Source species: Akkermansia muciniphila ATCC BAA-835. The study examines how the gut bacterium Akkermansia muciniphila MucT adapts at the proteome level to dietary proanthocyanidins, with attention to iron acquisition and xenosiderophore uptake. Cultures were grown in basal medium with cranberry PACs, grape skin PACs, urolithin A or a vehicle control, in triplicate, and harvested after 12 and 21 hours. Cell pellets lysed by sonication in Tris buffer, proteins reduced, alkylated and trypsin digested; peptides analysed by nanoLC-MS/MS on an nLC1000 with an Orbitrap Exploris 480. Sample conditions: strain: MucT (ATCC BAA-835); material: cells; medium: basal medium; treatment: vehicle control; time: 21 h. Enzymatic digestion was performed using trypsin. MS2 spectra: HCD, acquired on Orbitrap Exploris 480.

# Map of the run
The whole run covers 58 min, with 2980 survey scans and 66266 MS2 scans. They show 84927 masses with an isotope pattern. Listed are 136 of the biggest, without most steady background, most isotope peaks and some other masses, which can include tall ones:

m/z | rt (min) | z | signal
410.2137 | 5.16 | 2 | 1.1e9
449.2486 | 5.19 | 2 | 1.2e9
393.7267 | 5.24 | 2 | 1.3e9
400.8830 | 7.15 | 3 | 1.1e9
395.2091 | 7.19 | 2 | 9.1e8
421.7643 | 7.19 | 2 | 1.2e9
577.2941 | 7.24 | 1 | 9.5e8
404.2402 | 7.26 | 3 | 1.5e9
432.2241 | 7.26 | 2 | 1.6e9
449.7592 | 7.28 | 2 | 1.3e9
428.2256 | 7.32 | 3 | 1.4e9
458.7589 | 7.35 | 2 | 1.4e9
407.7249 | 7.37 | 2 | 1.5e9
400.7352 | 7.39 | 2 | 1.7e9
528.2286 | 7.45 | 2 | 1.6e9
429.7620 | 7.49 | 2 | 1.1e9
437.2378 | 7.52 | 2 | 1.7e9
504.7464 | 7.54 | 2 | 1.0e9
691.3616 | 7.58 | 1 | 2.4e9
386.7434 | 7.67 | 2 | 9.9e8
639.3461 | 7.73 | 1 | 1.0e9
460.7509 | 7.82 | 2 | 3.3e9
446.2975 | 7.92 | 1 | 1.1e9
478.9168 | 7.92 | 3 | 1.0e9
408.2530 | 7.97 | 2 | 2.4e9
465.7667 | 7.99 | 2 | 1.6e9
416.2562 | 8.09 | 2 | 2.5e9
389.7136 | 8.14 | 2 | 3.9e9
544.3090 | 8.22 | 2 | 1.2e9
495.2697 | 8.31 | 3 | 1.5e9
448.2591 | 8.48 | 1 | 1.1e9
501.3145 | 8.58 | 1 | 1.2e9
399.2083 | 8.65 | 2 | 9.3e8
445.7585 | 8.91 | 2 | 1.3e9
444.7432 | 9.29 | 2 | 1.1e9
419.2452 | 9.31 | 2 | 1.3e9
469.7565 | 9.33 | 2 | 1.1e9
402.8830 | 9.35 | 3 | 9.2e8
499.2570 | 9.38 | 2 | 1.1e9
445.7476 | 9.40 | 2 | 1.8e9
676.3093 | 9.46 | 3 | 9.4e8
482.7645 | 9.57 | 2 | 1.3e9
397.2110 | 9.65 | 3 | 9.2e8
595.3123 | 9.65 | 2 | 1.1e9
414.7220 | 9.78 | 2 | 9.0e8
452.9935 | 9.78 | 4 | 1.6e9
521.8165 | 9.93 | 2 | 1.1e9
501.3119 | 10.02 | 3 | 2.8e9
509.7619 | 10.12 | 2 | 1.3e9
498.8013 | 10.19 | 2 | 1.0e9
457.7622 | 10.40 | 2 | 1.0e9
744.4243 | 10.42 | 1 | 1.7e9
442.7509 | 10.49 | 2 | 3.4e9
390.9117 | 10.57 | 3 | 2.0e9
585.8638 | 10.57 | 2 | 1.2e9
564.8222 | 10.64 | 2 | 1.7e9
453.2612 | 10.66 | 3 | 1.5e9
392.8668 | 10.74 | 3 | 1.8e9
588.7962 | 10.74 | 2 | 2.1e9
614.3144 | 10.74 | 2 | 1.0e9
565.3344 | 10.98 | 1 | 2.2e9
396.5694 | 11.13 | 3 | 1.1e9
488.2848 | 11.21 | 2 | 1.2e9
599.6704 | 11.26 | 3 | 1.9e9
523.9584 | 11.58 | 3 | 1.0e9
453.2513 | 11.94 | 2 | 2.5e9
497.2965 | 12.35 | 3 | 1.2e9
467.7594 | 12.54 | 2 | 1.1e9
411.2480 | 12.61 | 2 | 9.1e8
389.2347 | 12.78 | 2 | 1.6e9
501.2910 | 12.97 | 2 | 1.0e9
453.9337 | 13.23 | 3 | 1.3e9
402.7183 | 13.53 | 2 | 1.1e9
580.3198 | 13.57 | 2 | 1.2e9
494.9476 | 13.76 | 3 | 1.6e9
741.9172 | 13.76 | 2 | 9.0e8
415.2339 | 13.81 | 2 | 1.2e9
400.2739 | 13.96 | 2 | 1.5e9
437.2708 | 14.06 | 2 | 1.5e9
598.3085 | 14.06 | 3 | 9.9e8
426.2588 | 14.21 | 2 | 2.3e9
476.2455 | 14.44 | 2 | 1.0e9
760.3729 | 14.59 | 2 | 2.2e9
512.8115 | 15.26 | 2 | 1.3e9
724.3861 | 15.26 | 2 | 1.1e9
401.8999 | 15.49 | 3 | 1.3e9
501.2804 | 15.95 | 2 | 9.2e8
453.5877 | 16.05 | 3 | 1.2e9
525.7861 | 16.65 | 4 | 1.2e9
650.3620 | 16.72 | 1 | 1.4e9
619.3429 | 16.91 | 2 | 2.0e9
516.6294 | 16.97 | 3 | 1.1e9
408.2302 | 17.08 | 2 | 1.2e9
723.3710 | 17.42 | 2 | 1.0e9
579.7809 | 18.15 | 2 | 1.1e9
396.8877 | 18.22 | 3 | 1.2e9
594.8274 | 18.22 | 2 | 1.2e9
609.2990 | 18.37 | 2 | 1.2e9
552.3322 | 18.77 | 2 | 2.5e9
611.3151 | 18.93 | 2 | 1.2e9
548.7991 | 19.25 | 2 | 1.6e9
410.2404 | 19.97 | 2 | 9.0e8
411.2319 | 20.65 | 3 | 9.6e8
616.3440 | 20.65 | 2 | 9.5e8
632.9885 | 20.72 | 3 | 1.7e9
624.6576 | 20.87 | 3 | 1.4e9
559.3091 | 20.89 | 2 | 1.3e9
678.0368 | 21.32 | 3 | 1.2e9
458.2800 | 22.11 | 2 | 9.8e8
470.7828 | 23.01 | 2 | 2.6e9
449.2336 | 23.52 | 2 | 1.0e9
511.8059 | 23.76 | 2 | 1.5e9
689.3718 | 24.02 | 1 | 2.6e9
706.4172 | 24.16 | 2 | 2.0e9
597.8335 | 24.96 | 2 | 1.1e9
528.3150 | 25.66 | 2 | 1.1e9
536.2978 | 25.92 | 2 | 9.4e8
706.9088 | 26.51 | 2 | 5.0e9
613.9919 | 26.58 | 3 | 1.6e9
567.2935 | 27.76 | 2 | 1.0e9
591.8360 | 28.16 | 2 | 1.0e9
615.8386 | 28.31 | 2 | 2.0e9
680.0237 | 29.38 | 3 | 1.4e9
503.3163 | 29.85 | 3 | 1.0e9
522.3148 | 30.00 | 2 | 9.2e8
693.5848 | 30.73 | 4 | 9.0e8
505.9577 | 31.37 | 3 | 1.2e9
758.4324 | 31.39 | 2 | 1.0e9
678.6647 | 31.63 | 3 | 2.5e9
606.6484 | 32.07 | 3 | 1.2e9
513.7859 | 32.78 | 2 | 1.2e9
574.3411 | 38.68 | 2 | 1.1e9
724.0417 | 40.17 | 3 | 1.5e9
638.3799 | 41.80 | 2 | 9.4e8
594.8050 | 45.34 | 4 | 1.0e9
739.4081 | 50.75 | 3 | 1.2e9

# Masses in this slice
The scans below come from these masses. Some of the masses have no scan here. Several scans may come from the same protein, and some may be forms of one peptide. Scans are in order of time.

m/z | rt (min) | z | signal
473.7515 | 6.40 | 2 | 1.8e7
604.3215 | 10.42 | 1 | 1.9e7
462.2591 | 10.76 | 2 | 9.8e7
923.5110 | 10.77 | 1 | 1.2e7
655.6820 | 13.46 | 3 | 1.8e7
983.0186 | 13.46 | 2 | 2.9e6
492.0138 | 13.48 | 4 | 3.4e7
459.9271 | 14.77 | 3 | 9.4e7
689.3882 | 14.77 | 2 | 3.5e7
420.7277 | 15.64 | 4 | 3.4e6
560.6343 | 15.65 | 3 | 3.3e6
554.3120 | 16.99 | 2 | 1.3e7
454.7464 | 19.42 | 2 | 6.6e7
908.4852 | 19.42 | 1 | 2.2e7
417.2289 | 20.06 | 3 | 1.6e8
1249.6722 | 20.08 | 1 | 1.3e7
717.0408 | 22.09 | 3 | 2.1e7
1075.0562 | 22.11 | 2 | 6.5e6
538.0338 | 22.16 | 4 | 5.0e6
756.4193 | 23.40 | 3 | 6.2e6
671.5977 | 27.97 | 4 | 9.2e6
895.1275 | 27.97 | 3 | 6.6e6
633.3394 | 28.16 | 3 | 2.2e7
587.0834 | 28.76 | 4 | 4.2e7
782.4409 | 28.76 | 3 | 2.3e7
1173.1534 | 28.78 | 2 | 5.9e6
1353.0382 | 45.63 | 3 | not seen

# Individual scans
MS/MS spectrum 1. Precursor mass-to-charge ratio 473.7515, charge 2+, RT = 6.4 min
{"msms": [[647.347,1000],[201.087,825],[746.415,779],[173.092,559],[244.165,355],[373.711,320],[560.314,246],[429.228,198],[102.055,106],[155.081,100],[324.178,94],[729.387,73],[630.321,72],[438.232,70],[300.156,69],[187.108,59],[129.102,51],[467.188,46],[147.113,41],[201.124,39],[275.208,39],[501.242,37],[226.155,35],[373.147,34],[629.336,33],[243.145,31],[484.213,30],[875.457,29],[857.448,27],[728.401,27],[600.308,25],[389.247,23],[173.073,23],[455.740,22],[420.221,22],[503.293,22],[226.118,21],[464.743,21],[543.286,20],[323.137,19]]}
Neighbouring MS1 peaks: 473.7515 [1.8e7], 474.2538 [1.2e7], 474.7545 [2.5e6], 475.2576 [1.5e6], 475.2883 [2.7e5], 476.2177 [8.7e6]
Peptide matches:
#1 AEVSGNNKK (prob. 99%)
From: Large ribosomal subunit protein uL4 (rplD, B2UMT9)
Interpreted peaks:
m/z 647.347: y6
m/z 201.087: b2
m/z 746.415: y7
m/z 173.092: a2
m/z 373.711: y7++
m/z 560.314: y5
m/z 429.228: y8-H2O++
m/z 102.055: imm(E)
m/z 324.178: y6++
m/z 729.387: y7-NH3
m/z 630.321: y6-NH3
m/z 438.232: y8++
m/z 300.156: b3
m/z 187.108: int. VS
m/z 129.102: y1-H2O
m/z 147.113: y1
m/z 275.208: y2
m/z 373.147: int. SGNN
m/z 629.336: y6-H2O
m/z 243.145: int. NK
m/z 875.457: y8
m/z 857.448: y8-H2O
m/z 728.401: y7-H2O
m/z 389.247: y3
m/z 503.293: y4
m/z 464.743: parent-H2O++
m/z 543.286: y5-NH3

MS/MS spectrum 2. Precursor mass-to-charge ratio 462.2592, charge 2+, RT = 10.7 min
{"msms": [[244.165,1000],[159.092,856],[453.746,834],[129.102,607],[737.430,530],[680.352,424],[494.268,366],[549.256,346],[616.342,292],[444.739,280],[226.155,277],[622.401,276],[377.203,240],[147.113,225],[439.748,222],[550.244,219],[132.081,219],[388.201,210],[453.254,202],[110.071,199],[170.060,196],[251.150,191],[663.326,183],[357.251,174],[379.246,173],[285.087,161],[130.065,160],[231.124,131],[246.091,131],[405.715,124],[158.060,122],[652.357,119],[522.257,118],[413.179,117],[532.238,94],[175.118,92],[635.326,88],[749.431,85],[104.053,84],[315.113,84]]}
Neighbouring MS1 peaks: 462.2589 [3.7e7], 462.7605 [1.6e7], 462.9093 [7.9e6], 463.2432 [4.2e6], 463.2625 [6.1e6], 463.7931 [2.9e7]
Peptide matches:
#1 WDKHLPK (prob. 99%)
From: NADH-quinone oxidoreductase subunit I (nuoI, B2ULY5)
Interpreted peaks:
m/z 244.165: y2
m/z 159.092: imm(W)
m/z 453.746: parent-NH3++
m/z 129.102: y1-H2O
m/z 737.430: y6
m/z 680.352: b5
m/z 494.268: int. DKHL
m/z 549.256: b4-H2O
m/z 226.155: y2-H2O
m/z 622.401: y5
m/z 147.113: y1
m/z 550.244: b4-NH3
m/z 453.254: parent-H2O++
m/z 110.071: imm(H)
m/z 251.150: int. HL
m/z 663.326: b5-NH3
m/z 357.251: y3
m/z 379.246: int. KHL
m/z 652.357: a5
m/z 413.179: b3-NH3

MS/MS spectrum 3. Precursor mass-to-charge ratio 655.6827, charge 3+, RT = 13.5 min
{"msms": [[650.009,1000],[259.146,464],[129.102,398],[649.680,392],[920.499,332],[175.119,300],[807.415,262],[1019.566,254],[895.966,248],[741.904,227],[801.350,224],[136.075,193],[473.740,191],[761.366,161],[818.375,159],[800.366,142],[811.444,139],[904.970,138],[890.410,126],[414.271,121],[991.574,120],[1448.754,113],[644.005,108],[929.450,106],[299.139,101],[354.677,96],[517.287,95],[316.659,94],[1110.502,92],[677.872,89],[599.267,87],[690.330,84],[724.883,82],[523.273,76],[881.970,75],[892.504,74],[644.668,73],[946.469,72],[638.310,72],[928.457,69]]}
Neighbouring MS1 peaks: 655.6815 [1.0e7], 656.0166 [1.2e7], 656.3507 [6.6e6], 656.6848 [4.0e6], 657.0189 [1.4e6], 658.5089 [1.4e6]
Peptide matches:
#1 YYRGAPVLVKGEDGRER (prob. 99%)
From: NADH-quinone oxidoreductase subunit I (nuoI, B2ULY5)
Interpreted peaks:
m/z 650.009: parent-NH3+++
m/z 259.146: y4++
m/z 649.680: parent-H2O+++
m/z 920.499: b8
m/z 175.119: y1
m/z 807.415: b7
m/z 1019.566: b9
m/z 895.966: b16++
m/z 741.904: y14++
m/z 801.350: y7-NH3
m/z 136.075: imm(Y)
m/z 473.740: y8++
m/z 818.375: y7
m/z 800.366: y7-H2O
m/z 811.444: y15-NH3++
m/z 991.574: a9
m/z 1448.754: b13
m/z 929.450: y8-NH3
m/z 299.139: a2
m/z 354.677: b6++
m/z 517.287: y4
m/z 316.659: y5++
m/z 677.872: y12++
m/z 690.330: b6-H2O
m/z 724.883: b13++
m/z 523.273: y9++
m/z 892.504: a8
m/z 946.469: y8
m/z 928.457: y8-H2O

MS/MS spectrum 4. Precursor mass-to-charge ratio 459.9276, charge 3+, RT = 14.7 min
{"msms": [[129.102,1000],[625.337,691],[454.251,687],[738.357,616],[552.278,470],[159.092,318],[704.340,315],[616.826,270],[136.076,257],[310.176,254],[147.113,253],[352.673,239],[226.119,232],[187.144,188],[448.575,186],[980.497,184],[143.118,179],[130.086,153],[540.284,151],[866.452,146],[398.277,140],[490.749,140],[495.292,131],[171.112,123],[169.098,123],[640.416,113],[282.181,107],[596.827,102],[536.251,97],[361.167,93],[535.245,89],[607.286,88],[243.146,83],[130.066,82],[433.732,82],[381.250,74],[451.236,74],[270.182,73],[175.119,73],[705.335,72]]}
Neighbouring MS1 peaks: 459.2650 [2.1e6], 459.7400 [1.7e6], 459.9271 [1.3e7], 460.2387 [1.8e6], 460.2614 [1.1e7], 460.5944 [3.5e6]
Peptide matches:
#1 KGLVNKWNQYK (prob. 99%)
From: NADH-quinone oxidoreductase subunit I (nuoI, B2ULY5)
Interpreted peaks:
m/z 129.102: y1-H2O
m/z 625.337: y10++
m/z 454.251: parent-NH3+++
m/z 738.357: y5
m/z 552.278: y4
m/z 159.092: imm(W)
m/z 616.826: y10-NH3++
m/z 136.076: imm(Y)
m/z 310.176: y2
m/z 147.113: y1
m/z 980.497: y7
m/z 143.118: int. GL-CO
m/z 130.086: y1-NH3
m/z 540.284: y8++
m/z 866.452: y6
m/z 398.277: b4
m/z 490.749: y7++
m/z 495.292: b5-NH3
m/z 171.112: int. GL
m/z 169.098: b2-NH3
m/z 640.416: b6
m/z 282.181: b3-NH3
m/z 596.827: y9++
m/z 361.167: y5-NH3++
m/z 535.245: y4-NH3
m/z 243.146: int. NK
m/z 433.732: y6++
m/z 381.250: b4-NH3
m/z 270.182: int. GLV

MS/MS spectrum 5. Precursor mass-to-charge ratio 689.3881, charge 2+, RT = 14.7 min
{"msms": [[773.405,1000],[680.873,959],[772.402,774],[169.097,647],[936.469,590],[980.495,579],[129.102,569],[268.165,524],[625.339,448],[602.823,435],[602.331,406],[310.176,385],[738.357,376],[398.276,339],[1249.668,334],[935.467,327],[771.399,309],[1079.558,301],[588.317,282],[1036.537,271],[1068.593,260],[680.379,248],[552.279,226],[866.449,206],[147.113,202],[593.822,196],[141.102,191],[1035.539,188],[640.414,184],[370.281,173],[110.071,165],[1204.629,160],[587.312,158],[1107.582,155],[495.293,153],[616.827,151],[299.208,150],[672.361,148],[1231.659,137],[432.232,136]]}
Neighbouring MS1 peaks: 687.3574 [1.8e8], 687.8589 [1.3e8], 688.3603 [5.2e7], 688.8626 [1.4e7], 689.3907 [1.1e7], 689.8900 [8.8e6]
Same neutral mass as scan 4, in a different charge state and at about the same time. The peaks in common include that scan's b6, y1, y2, y4, y5, y6, y7 and y10++.
Peptide matches:
#1 KGLVNKWNQYK (prob. 99%)
From: NADH-quinone oxidoreductase subunit I (nuoI, B2ULY5)
Interpreted peaks:
m/z 680.873: parent-NH3++
m/z 169.097: b2-NH3
m/z 980.495: y7
m/z 129.102: y1-H2O
m/z 625.339: y10++
m/z 310.176: y2
m/z 738.357: y5
m/z 398.276: b4
m/z 1249.668: y10
m/z 1079.558: y8
m/z 588.317: y9-NH3++
m/z 1068.593: b9
m/z 680.379: parent-H2O++
m/z 552.279: y4
m/z 866.449: y6
m/z 147.113: y1
m/z 640.414: b6
m/z 370.281: a4
m/z 495.293: b5-NH3
m/z 616.827: y10-NH3++
m/z 299.208: b3
m/z 1231.659: b10

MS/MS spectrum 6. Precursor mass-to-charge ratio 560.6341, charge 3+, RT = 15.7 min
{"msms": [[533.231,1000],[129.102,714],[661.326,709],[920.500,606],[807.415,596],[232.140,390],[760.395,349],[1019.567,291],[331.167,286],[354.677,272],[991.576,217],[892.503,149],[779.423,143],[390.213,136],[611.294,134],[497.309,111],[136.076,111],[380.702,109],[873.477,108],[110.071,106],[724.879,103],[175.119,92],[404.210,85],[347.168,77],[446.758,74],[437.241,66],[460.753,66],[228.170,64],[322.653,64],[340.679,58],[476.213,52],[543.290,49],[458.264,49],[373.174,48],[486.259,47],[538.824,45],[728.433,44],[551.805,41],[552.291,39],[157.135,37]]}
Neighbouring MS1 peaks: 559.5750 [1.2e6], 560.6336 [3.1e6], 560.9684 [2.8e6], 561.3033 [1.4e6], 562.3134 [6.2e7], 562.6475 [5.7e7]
Against scan 3, this peptide measures about 285.15 Da lighter. The peaks in common include that scan's b6++, b7, b8, b9, b13++ and y1. Shifted by that mass, divided by the ion's charge: scan 3's y4 to 232.140 (y2 here), y7 to 533.231 (y5 here), y8 to 661.326 (y6 here), y8++ to 331.167 (y6++ here), y9++ to 380.702 (y7++ here).
Peptide matches:
#1 YYRGAPVLVKGEDGR (prob. 99%)
From: NADH-quinone oxidoreductase subunit I (nuoI, B2ULY5)
Interpreted peaks:
m/z 533.231: y5
m/z 661.326: y6
m/z 920.500: b8
m/z 807.415: b7
m/z 232.140: y2
m/z 760.395: y7
m/z 1019.567: b9
m/z 331.167: y6++
m/z 354.677: b6++
m/z 991.576: a9
m/z 892.503: a8
m/z 779.423: a7
m/z 611.294: b5
m/z 136.076: imm(Y)
m/z 380.702: y7++
m/z 873.477: y8
m/z 724.879: b13++
m/z 175.119: y1
m/z 404.210: b7++
m/z 347.168: y3
m/z 437.241: y8++
m/z 460.753: b8++
m/z 228.170: int. VK
m/z 322.653: y6-NH3++
m/z 476.213: y4

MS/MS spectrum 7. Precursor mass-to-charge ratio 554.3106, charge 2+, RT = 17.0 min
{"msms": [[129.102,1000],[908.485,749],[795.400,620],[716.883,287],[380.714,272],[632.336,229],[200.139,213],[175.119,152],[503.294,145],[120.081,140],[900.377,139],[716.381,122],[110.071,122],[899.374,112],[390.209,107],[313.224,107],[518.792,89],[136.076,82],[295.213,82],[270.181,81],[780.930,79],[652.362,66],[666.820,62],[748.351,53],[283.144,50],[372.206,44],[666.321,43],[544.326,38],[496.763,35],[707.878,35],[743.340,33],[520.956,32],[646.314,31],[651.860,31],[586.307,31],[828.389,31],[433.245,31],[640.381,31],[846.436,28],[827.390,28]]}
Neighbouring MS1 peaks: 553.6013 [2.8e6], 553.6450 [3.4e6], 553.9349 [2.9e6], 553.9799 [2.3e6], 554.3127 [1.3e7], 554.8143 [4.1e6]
Peptide matches:
#1 AKLYELGGTR (prob. 99%)
From: NADH-quinone oxidoreductase subunit I (nuoI, B2ULY5)
Interpreted peaks:
m/z 908.485: y8
m/z 795.400: y7
m/z 632.336: y6
m/z 200.139: b2
m/z 175.119: y1
m/z 503.294: y5
m/z 390.209: y4
m/z 313.224: b3
m/z 518.792: y9++
m/z 136.076: imm(Y)
m/z 295.213: b3-H2O

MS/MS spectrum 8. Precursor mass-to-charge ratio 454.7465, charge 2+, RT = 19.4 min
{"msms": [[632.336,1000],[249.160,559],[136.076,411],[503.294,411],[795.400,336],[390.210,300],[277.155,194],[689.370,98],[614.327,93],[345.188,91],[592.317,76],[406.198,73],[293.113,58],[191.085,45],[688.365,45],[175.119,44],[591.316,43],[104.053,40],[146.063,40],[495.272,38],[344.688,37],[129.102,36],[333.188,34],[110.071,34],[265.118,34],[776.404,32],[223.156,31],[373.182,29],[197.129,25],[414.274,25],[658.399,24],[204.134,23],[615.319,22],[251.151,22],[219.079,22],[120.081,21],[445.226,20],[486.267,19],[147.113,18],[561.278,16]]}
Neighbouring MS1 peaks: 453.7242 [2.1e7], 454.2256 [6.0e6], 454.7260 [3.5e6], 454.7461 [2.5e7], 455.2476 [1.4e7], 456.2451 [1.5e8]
Against scan 7, the neutral mass is about 199.13 Da lighter. Shared peaks include that scan's y1, y4, y5, y6 and y7.
Peptide matches:
#1 LYELGGTR (prob. 99%)
From: NADH-quinone oxidoreductase subunit I (nuoI, B2ULY5)
Interpreted peaks:
m/z 632.336: y6
m/z 249.160: a2
m/z 136.076: imm(Y)
m/z 503.294: y5
m/z 795.400: y7
m/z 390.210: y4
m/z 277.155: b2
m/z 614.327: y6-H2O
m/z 406.198: b3
m/z 293.113: int. YE
m/z 175.119: y1
m/z 333.188: y3
m/z 265.118: int. YE-CO
m/z 373.182: y4-NH3
m/z 615.319: b6-H2O
m/z 486.267: y5-NH3

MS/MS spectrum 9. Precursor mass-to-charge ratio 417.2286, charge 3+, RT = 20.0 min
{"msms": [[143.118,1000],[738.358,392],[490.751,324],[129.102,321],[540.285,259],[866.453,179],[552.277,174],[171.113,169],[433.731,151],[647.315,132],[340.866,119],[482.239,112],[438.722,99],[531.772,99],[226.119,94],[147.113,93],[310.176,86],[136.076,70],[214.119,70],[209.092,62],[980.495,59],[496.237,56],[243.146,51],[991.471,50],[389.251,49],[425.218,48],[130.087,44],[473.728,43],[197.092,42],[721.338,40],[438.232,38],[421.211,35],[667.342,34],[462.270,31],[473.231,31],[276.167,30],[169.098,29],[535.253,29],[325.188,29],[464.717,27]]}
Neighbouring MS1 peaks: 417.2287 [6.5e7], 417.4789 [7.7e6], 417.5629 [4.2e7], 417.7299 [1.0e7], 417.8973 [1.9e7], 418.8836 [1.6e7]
Relative to scan 4, this peptide measures about 128.10 Da lighter. The peaks in common include scan 4's y2, y4, y5, y6, y6++, y7, y7++ and y8++.
Peptide matches:
#1 GLVNKWNQYK (prob. 99%)
From: NADH-quinone oxidoreductase subunit I (nuoI, B2ULY5)
Interpreted peaks:
m/z 143.118: a2
m/z 738.358: y5
m/z 490.751: y7++
m/z 129.102: y1-H2O
m/z 540.285: y8++
m/z 866.453: y6
m/z 552.277: y4
m/z 171.113: b2
m/z 433.731: y6++
m/z 482.239: y7-NH3++
m/z 531.772: y8-NH3++
m/z 147.113: y1
m/z 310.176: y2
m/z 136.076: imm(Y)
m/z 214.119: int. VN
m/z 980.495: y7
m/z 243.146: int. NK
m/z 425.218: y6-NH3++
m/z 130.087: y1-NH3
m/z 438.232: y3
m/z 421.211: y3-NH3
m/z 535.253: y4-NH3

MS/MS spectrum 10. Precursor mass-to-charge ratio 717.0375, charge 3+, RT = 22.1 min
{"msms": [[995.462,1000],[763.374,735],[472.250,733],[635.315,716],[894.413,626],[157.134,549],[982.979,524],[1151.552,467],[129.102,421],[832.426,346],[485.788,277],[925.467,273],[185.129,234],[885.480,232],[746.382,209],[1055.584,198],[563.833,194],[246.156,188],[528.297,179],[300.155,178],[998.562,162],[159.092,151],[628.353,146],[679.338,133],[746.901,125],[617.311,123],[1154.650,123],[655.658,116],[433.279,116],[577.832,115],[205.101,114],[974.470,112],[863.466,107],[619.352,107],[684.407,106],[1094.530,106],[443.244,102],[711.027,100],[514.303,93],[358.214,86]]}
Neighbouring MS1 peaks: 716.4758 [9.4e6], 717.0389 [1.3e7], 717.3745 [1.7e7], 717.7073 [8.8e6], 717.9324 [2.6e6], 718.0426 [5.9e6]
Peptide matches:
#1 NKKELAGSGIGVTMQYPEAR (prob. 90%)
From: NADH-quinone oxidoreductase subunit I (nuoI, B2ULY5)
Interpreted peaks:
m/z 995.462: y8
m/z 763.374: y6
m/z 472.250: y4
m/z 635.315: y5
m/z 894.413: y7
m/z 157.134: int. LA-CO
m/z 1151.552: y10
m/z 185.129: int. LA
m/z 885.480: b9
m/z 1055.584: b11
m/z 246.156: y2
m/z 528.297: b11++
m/z 998.562: b10
m/z 628.353: b13++
m/z 1154.650: b12
m/z 577.832: b12++
m/z 619.352: b13-H2O++
m/z 684.407: b6
m/z 1094.530: y9
m/z 443.244: b9++

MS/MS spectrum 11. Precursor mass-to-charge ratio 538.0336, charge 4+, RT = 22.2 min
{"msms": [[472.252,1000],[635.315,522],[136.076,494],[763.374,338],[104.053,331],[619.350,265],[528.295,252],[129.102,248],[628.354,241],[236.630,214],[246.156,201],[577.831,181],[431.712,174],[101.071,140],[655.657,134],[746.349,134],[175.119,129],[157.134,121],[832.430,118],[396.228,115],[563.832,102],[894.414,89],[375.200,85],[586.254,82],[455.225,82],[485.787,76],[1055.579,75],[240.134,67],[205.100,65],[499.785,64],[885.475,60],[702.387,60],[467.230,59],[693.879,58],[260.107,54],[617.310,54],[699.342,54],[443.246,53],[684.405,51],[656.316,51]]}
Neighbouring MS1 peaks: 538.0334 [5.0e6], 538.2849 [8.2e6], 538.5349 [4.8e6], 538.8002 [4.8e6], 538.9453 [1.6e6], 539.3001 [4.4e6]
Same neutral mass as scan 10, in a different charge state and at about the same time. Shared peaks include scan 10's b11++, b12++, b13++, y2, y4, y5, y6 and y7.
Peptide matches:
#1 NKKELAGSGIGVTMQYPEAR (prob. 98%)
From: NADH-quinone oxidoreductase subunit I (nuoI, B2ULY5)
Interpreted peaks:
m/z 472.252: y4
m/z 635.315: y5
m/z 136.076: imm(Y)
m/z 763.374: y6
m/z 104.053: imm(M)
m/z 619.350: b13-H2O++
m/z 528.295: b11++
m/z 628.354: b13++
m/z 236.630: y4++
m/z 246.156: y2
m/z 577.831: b12++
m/z 101.071: imm(Q)
m/z 746.349: y6-NH3
m/z 175.119: y1
m/z 894.414: y7
m/z 375.200: y3
m/z 455.225: y4-NH3
m/z 1055.579: b11
m/z 499.785: b10++
m/z 885.475: b9
m/z 693.879: b14++
m/z 260.107: int. MQ
m/z 617.310: y5-H2O
m/z 443.246: b9++
m/z 684.405: b6

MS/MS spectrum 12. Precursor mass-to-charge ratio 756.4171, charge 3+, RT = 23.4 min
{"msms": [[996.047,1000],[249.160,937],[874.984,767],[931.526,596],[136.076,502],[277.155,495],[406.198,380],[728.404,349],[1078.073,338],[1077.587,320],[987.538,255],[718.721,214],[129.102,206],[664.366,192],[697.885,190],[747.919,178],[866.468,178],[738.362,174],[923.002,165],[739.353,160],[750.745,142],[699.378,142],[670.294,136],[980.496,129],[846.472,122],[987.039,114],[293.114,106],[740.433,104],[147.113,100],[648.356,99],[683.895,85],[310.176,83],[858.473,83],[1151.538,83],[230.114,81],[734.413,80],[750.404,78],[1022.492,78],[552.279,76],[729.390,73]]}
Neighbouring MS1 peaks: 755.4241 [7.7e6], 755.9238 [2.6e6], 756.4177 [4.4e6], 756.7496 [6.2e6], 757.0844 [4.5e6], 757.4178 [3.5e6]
Against scan 5, the neutral mass is about 889.47 Da heavier. Recurring here: scan 5's y1, y2, y4, y5 and y7.
Peptide matches:
#1 LYELGGTRKGLVNKWNQYK (prob. 99%)
From: NADH-quinone oxidoreductase subunit I (nuoI, B2ULY5)
Interpreted peaks:
m/z 996.047: y17++
m/z 249.160: a2
m/z 874.984: y15++
m/z 931.526: y16++
m/z 136.076: imm(Y)
m/z 277.155: b2
m/z 406.198: b3
m/z 1077.587: y18++
m/z 987.538: y17-NH3++
m/z 718.721: y18+++
m/z 129.102: y1-H2O
m/z 664.366: y17+++
m/z 738.362: y5
m/z 750.745: parent-NH3+++
m/z 980.496: y7
m/z 846.472: y14++
m/z 987.039: y17-H2O++
m/z 293.114: int. YE
m/z 147.113: y1
m/z 310.176: y2
m/z 552.279: y4

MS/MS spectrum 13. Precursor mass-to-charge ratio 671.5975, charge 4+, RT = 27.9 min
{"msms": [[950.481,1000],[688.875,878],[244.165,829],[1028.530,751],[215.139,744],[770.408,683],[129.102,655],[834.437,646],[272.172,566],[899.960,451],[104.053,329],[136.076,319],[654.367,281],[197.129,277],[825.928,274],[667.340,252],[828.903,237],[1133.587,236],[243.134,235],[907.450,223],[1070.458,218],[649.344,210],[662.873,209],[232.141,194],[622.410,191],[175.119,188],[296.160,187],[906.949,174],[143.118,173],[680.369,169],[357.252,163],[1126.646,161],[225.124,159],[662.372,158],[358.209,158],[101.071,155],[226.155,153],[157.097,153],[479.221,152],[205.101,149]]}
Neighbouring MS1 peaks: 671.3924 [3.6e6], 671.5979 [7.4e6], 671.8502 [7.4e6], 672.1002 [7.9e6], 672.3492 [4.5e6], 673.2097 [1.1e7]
Relative to scan 2, the neutral mass is about 1759.86 Da heavier. Recurring here: scan 2's y2, y3 and y5.
Peptide matches:
#1 ELAGSGIGVTMQYPEARWDKHLPK (prob. 90%)
From: NADH-quinone oxidoreductase subunit I (nuoI, B2ULY5)
Interpreted peaks:
m/z 950.481: y15++
m/z 688.875: y11++
m/z 244.165: y2
m/z 1028.530: y17++
m/z 215.139: a2
m/z 770.408: y12++
m/z 129.102: y1-H2O
m/z 834.437: y13++
m/z 899.960: y14++
m/z 104.053: imm(M)
m/z 136.076: imm(Y)
m/z 825.928: y13-NH3++
m/z 667.340: parent-NH3++++
m/z 243.134: b2
m/z 622.410: y5
m/z 296.160: b3-H2O
m/z 680.369: y11-NH3++
m/z 357.252: y3
m/z 225.124: b2-H2O
m/z 101.071: imm(Q)
m/z 226.155: y2-H2O
m/z 157.097: int. GV

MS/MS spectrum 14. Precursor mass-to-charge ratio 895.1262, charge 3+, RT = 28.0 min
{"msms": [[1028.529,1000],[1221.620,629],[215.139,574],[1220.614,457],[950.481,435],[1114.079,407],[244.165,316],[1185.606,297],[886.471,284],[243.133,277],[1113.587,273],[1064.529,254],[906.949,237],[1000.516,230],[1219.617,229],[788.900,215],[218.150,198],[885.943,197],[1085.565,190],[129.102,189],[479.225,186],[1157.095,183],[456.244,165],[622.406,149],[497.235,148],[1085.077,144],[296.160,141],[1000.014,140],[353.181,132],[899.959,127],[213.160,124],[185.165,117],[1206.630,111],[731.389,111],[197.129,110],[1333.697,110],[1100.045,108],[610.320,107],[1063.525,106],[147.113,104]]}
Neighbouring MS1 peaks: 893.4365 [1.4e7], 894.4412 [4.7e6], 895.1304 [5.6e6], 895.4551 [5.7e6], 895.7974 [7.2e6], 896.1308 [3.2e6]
The same neutral mass as scan 13, in a different charge state and at about the same time. Recurring here: scan 13's b2, y2, y5, y14++, y15++ and y17++.
Peptide matches:
#1 ELAGSGIGVTMQYPEARWDKHLPK (prob. 99%)
From: NADH-quinone oxidoreductase subunit I (nuoI, B2ULY5)
Interpreted peaks:
m/z 1028.529: y17++
m/z 215.139: a2
m/z 1220.614: b22++
m/z 950.481: y15++
m/z 1114.079: y19++ isotope
m/z 244.165: y2
m/z 1185.606: y21++
m/z 243.133: b2
m/z 1113.587: y19++
m/z 1000.516: y16++ isotope
m/z 129.102: y1-H2O
m/z 1157.095: y20++
m/z 622.406: y5
m/z 497.235: b6-H2O
m/z 1085.077: y18++
m/z 296.160: b3-H2O
m/z 1000.014: y16++
m/z 353.181: b4-H2O
m/z 899.959: y14++
m/z 610.320: b7-H2O
m/z 147.113: y1

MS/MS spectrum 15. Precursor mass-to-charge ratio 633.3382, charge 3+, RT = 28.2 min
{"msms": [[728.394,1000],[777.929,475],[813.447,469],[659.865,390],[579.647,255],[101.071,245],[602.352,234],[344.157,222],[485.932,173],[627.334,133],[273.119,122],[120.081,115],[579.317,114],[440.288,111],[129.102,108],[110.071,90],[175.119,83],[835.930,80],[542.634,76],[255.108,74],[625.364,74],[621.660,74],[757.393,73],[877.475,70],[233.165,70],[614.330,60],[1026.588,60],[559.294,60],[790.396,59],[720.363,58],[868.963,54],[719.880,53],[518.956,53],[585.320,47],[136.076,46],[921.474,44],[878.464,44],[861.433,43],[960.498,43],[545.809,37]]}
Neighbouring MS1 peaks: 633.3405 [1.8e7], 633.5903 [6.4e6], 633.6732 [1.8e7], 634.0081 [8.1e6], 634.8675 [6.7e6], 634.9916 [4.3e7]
Peptide matches:
#1 GSQAVHDLIVAYQANRR (prob. 99%)
From: Large ribosomal subunit protein uL4 (rplD, B2UMT9)
Interpreted peaks:
m/z 728.394: y12++
m/z 777.929: y13++
m/z 813.447: y14++
m/z 659.865: y11++
m/z 101.071: imm(Q)
m/z 602.352: y10++
m/z 344.157: b4
m/z 627.334: parent-H2O+++
m/z 273.119: b3
m/z 110.071: imm(H)
m/z 175.119: y1
m/z 542.634: y14+++
m/z 255.108: b3-H2O
m/z 877.475: y15++
m/z 614.330: y16+++
m/z 868.963: y15-NH3++
m/z 719.880: y12-NH3++
m/z 585.320: y15+++
m/z 136.076: imm(Y)
m/z 921.474: b9
m/z 878.464: y7
m/z 861.433: y7-NH3
m/z 960.498: y8-NH3
m/z 545.809: y9++

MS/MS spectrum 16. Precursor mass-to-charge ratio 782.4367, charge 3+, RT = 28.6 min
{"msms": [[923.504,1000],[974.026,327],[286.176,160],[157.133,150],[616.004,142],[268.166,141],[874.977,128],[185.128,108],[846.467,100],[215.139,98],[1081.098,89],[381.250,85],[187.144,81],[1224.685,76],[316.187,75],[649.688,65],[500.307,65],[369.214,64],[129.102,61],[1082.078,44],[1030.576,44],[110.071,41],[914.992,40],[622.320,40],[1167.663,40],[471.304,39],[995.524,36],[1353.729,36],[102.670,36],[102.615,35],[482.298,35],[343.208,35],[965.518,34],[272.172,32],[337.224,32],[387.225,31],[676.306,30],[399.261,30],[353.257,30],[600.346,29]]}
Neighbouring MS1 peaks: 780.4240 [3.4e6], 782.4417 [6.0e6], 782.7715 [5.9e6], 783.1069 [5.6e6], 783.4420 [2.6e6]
Peptide matches:
#1 AITITPGPIQEGPWGKVEKAPR (prob. 99%)
From: NADH-quinone oxidoreductase subunit I (nuoI, B2ULY5)
Interpreted peaks:
m/z 923.504: y17++
m/z 974.026: y18++
m/z 286.176: b3
m/z 157.133: a2
m/z 268.166: b3-H2O
m/z 874.977: y16++
m/z 185.128: b2
m/z 846.467: y15++
m/z 215.139: int. IT
m/z 1081.098: y20++
m/z 381.250: b4-H2O
m/z 187.144: int. IT-CO
m/z 1224.685: y11
m/z 316.187: int. TIT
m/z 500.307: b5
m/z 369.214: int. ITPG
m/z 1030.576: y19++
m/z 914.992: y17-NH3++
m/z 622.320: int. PGPIQE
m/z 1167.663: y10
m/z 471.304: y4
m/z 1353.729: y12
m/z 482.298: b5-H2O
m/z 343.208: y3
m/z 965.518: y18-NH3++
m/z 272.172: y2
m/z 399.261: b4
m/z 600.346: y5

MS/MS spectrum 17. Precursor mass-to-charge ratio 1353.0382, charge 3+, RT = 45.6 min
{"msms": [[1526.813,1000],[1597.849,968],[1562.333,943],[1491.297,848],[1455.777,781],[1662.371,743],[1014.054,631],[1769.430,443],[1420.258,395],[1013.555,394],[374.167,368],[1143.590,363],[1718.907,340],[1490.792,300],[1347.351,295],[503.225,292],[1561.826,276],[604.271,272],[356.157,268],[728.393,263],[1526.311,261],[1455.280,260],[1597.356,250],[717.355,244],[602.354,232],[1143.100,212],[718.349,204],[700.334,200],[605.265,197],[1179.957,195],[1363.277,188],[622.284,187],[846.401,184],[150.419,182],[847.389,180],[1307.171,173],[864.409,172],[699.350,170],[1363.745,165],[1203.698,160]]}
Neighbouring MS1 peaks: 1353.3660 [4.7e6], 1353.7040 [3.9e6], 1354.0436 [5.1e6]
Peptide matches:
#1 SANTFTLEAAAAANIQVVGSDKGSQAVHDLIVAYQANRR (prob. 90%)
From: Large ribosomal subunit protein uL4 (rplD, B2UMT9)
Interpreted peaks:
m/z 1562.333: y30++ isotope
m/z 1491.297: y28++ isotope
m/z 1455.777: y12
m/z 1014.054: y18++ isotope
m/z 1013.555: y18++
m/z 374.167: b4
m/z 1143.590: b24-H2O++
m/z 1490.792: y28++
m/z 1347.351: parent-NH3+++
m/z 503.225: b5-H2O
m/z 1561.826: y30++
m/z 604.271: b6-H2O
m/z 356.157: b4-H2O
m/z 728.393: y12++
m/z 1526.311: y29++
m/z 1455.280: y27++
m/z 1597.356: y31++
m/z 717.355: b7-H2O
m/z 602.354: y10++
m/z 1143.100: y21++
m/z 718.349: b7-NH3
m/z 605.265: b6-NH3
m/z 622.284: b6
m/z 846.401: b8-H2O
m/z 847.389: b8-NH3
m/z 864.409: b8
m/z 1203.698: y10

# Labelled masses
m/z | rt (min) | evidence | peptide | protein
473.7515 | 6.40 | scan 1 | AEVSGNNKK | rplD
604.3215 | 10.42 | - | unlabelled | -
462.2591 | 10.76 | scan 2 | WDKHLPK | nuoI
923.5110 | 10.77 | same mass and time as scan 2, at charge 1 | WDKHLPK | nuoI
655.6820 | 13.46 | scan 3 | YYRGAPVLVKGEDGRER | nuoI
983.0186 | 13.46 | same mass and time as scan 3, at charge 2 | YYRGAPVLVKGEDGRER | nuoI
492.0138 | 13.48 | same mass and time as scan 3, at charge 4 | YYRGAPVLVKGEDGRER | nuoI
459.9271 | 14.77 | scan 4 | KGLVNKWNQYK | nuoI
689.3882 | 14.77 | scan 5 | KGLVNKWNQYK | nuoI
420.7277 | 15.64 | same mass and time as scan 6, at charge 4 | YYRGAPVLVKGEDGR | nuoI
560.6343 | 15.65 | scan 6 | YYRGAPVLVKGEDGR | nuoI
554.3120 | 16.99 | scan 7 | AKLYELGGTR | nuoI
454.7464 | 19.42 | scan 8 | LYELGGTR | nuoI
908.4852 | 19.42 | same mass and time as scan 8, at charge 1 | LYELGGTR | nuoI
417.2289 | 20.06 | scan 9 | GLVNKWNQYK | nuoI
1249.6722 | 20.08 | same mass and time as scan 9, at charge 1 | GLVNKWNQYK | nuoI
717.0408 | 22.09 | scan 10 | NKKELAGSGIGVTMQYPEAR | nuoI
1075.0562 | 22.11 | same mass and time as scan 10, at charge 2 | NKKELAGSGIGVTMQYPEAR | nuoI
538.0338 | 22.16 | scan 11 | NKKELAGSGIGVTMQYPEAR | nuoI
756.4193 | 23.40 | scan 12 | LYELGGTRKGLVNKWNQYK | nuoI
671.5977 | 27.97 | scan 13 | ELAGSGIGVTMQYPEARWDKHLPK | nuoI
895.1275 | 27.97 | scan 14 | ELAGSGIGVTMQYPEARWDKHLPK | nuoI
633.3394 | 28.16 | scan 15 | GSQAVHDLIVAYQANRR | rplD
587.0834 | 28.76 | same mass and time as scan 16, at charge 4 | AITITPGPIQEGPWGKVEKAPR | nuoI
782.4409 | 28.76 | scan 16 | AITITPGPIQEGPWGKVEKAPR | nuoI
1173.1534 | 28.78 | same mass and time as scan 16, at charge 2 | AITITPGPIQEGPWGKVEKAPR | nuoI
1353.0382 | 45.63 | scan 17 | SANTFTLEAAAAANIQVVGSDKGSQAVHDLIVAYQANRR | rplD

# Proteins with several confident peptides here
- Scans 1, 15 and 17: 3 peptides of Large ribosomal subunit protein uL4 (rplD, B2UMT9). These scans cover residues 2-40 and 50-58 of its 202 residues.
- Scans 2, 3, 4, 5, 6, 7, 8, 9, 10, 11, 12, 13, 14 and 16: 11 peptides of NADH-quinone oxidoreductase subunit I (nuoI, B2ULY5). These scans cover residues 43-86, 101-122 and 167-187 of its 187 residues.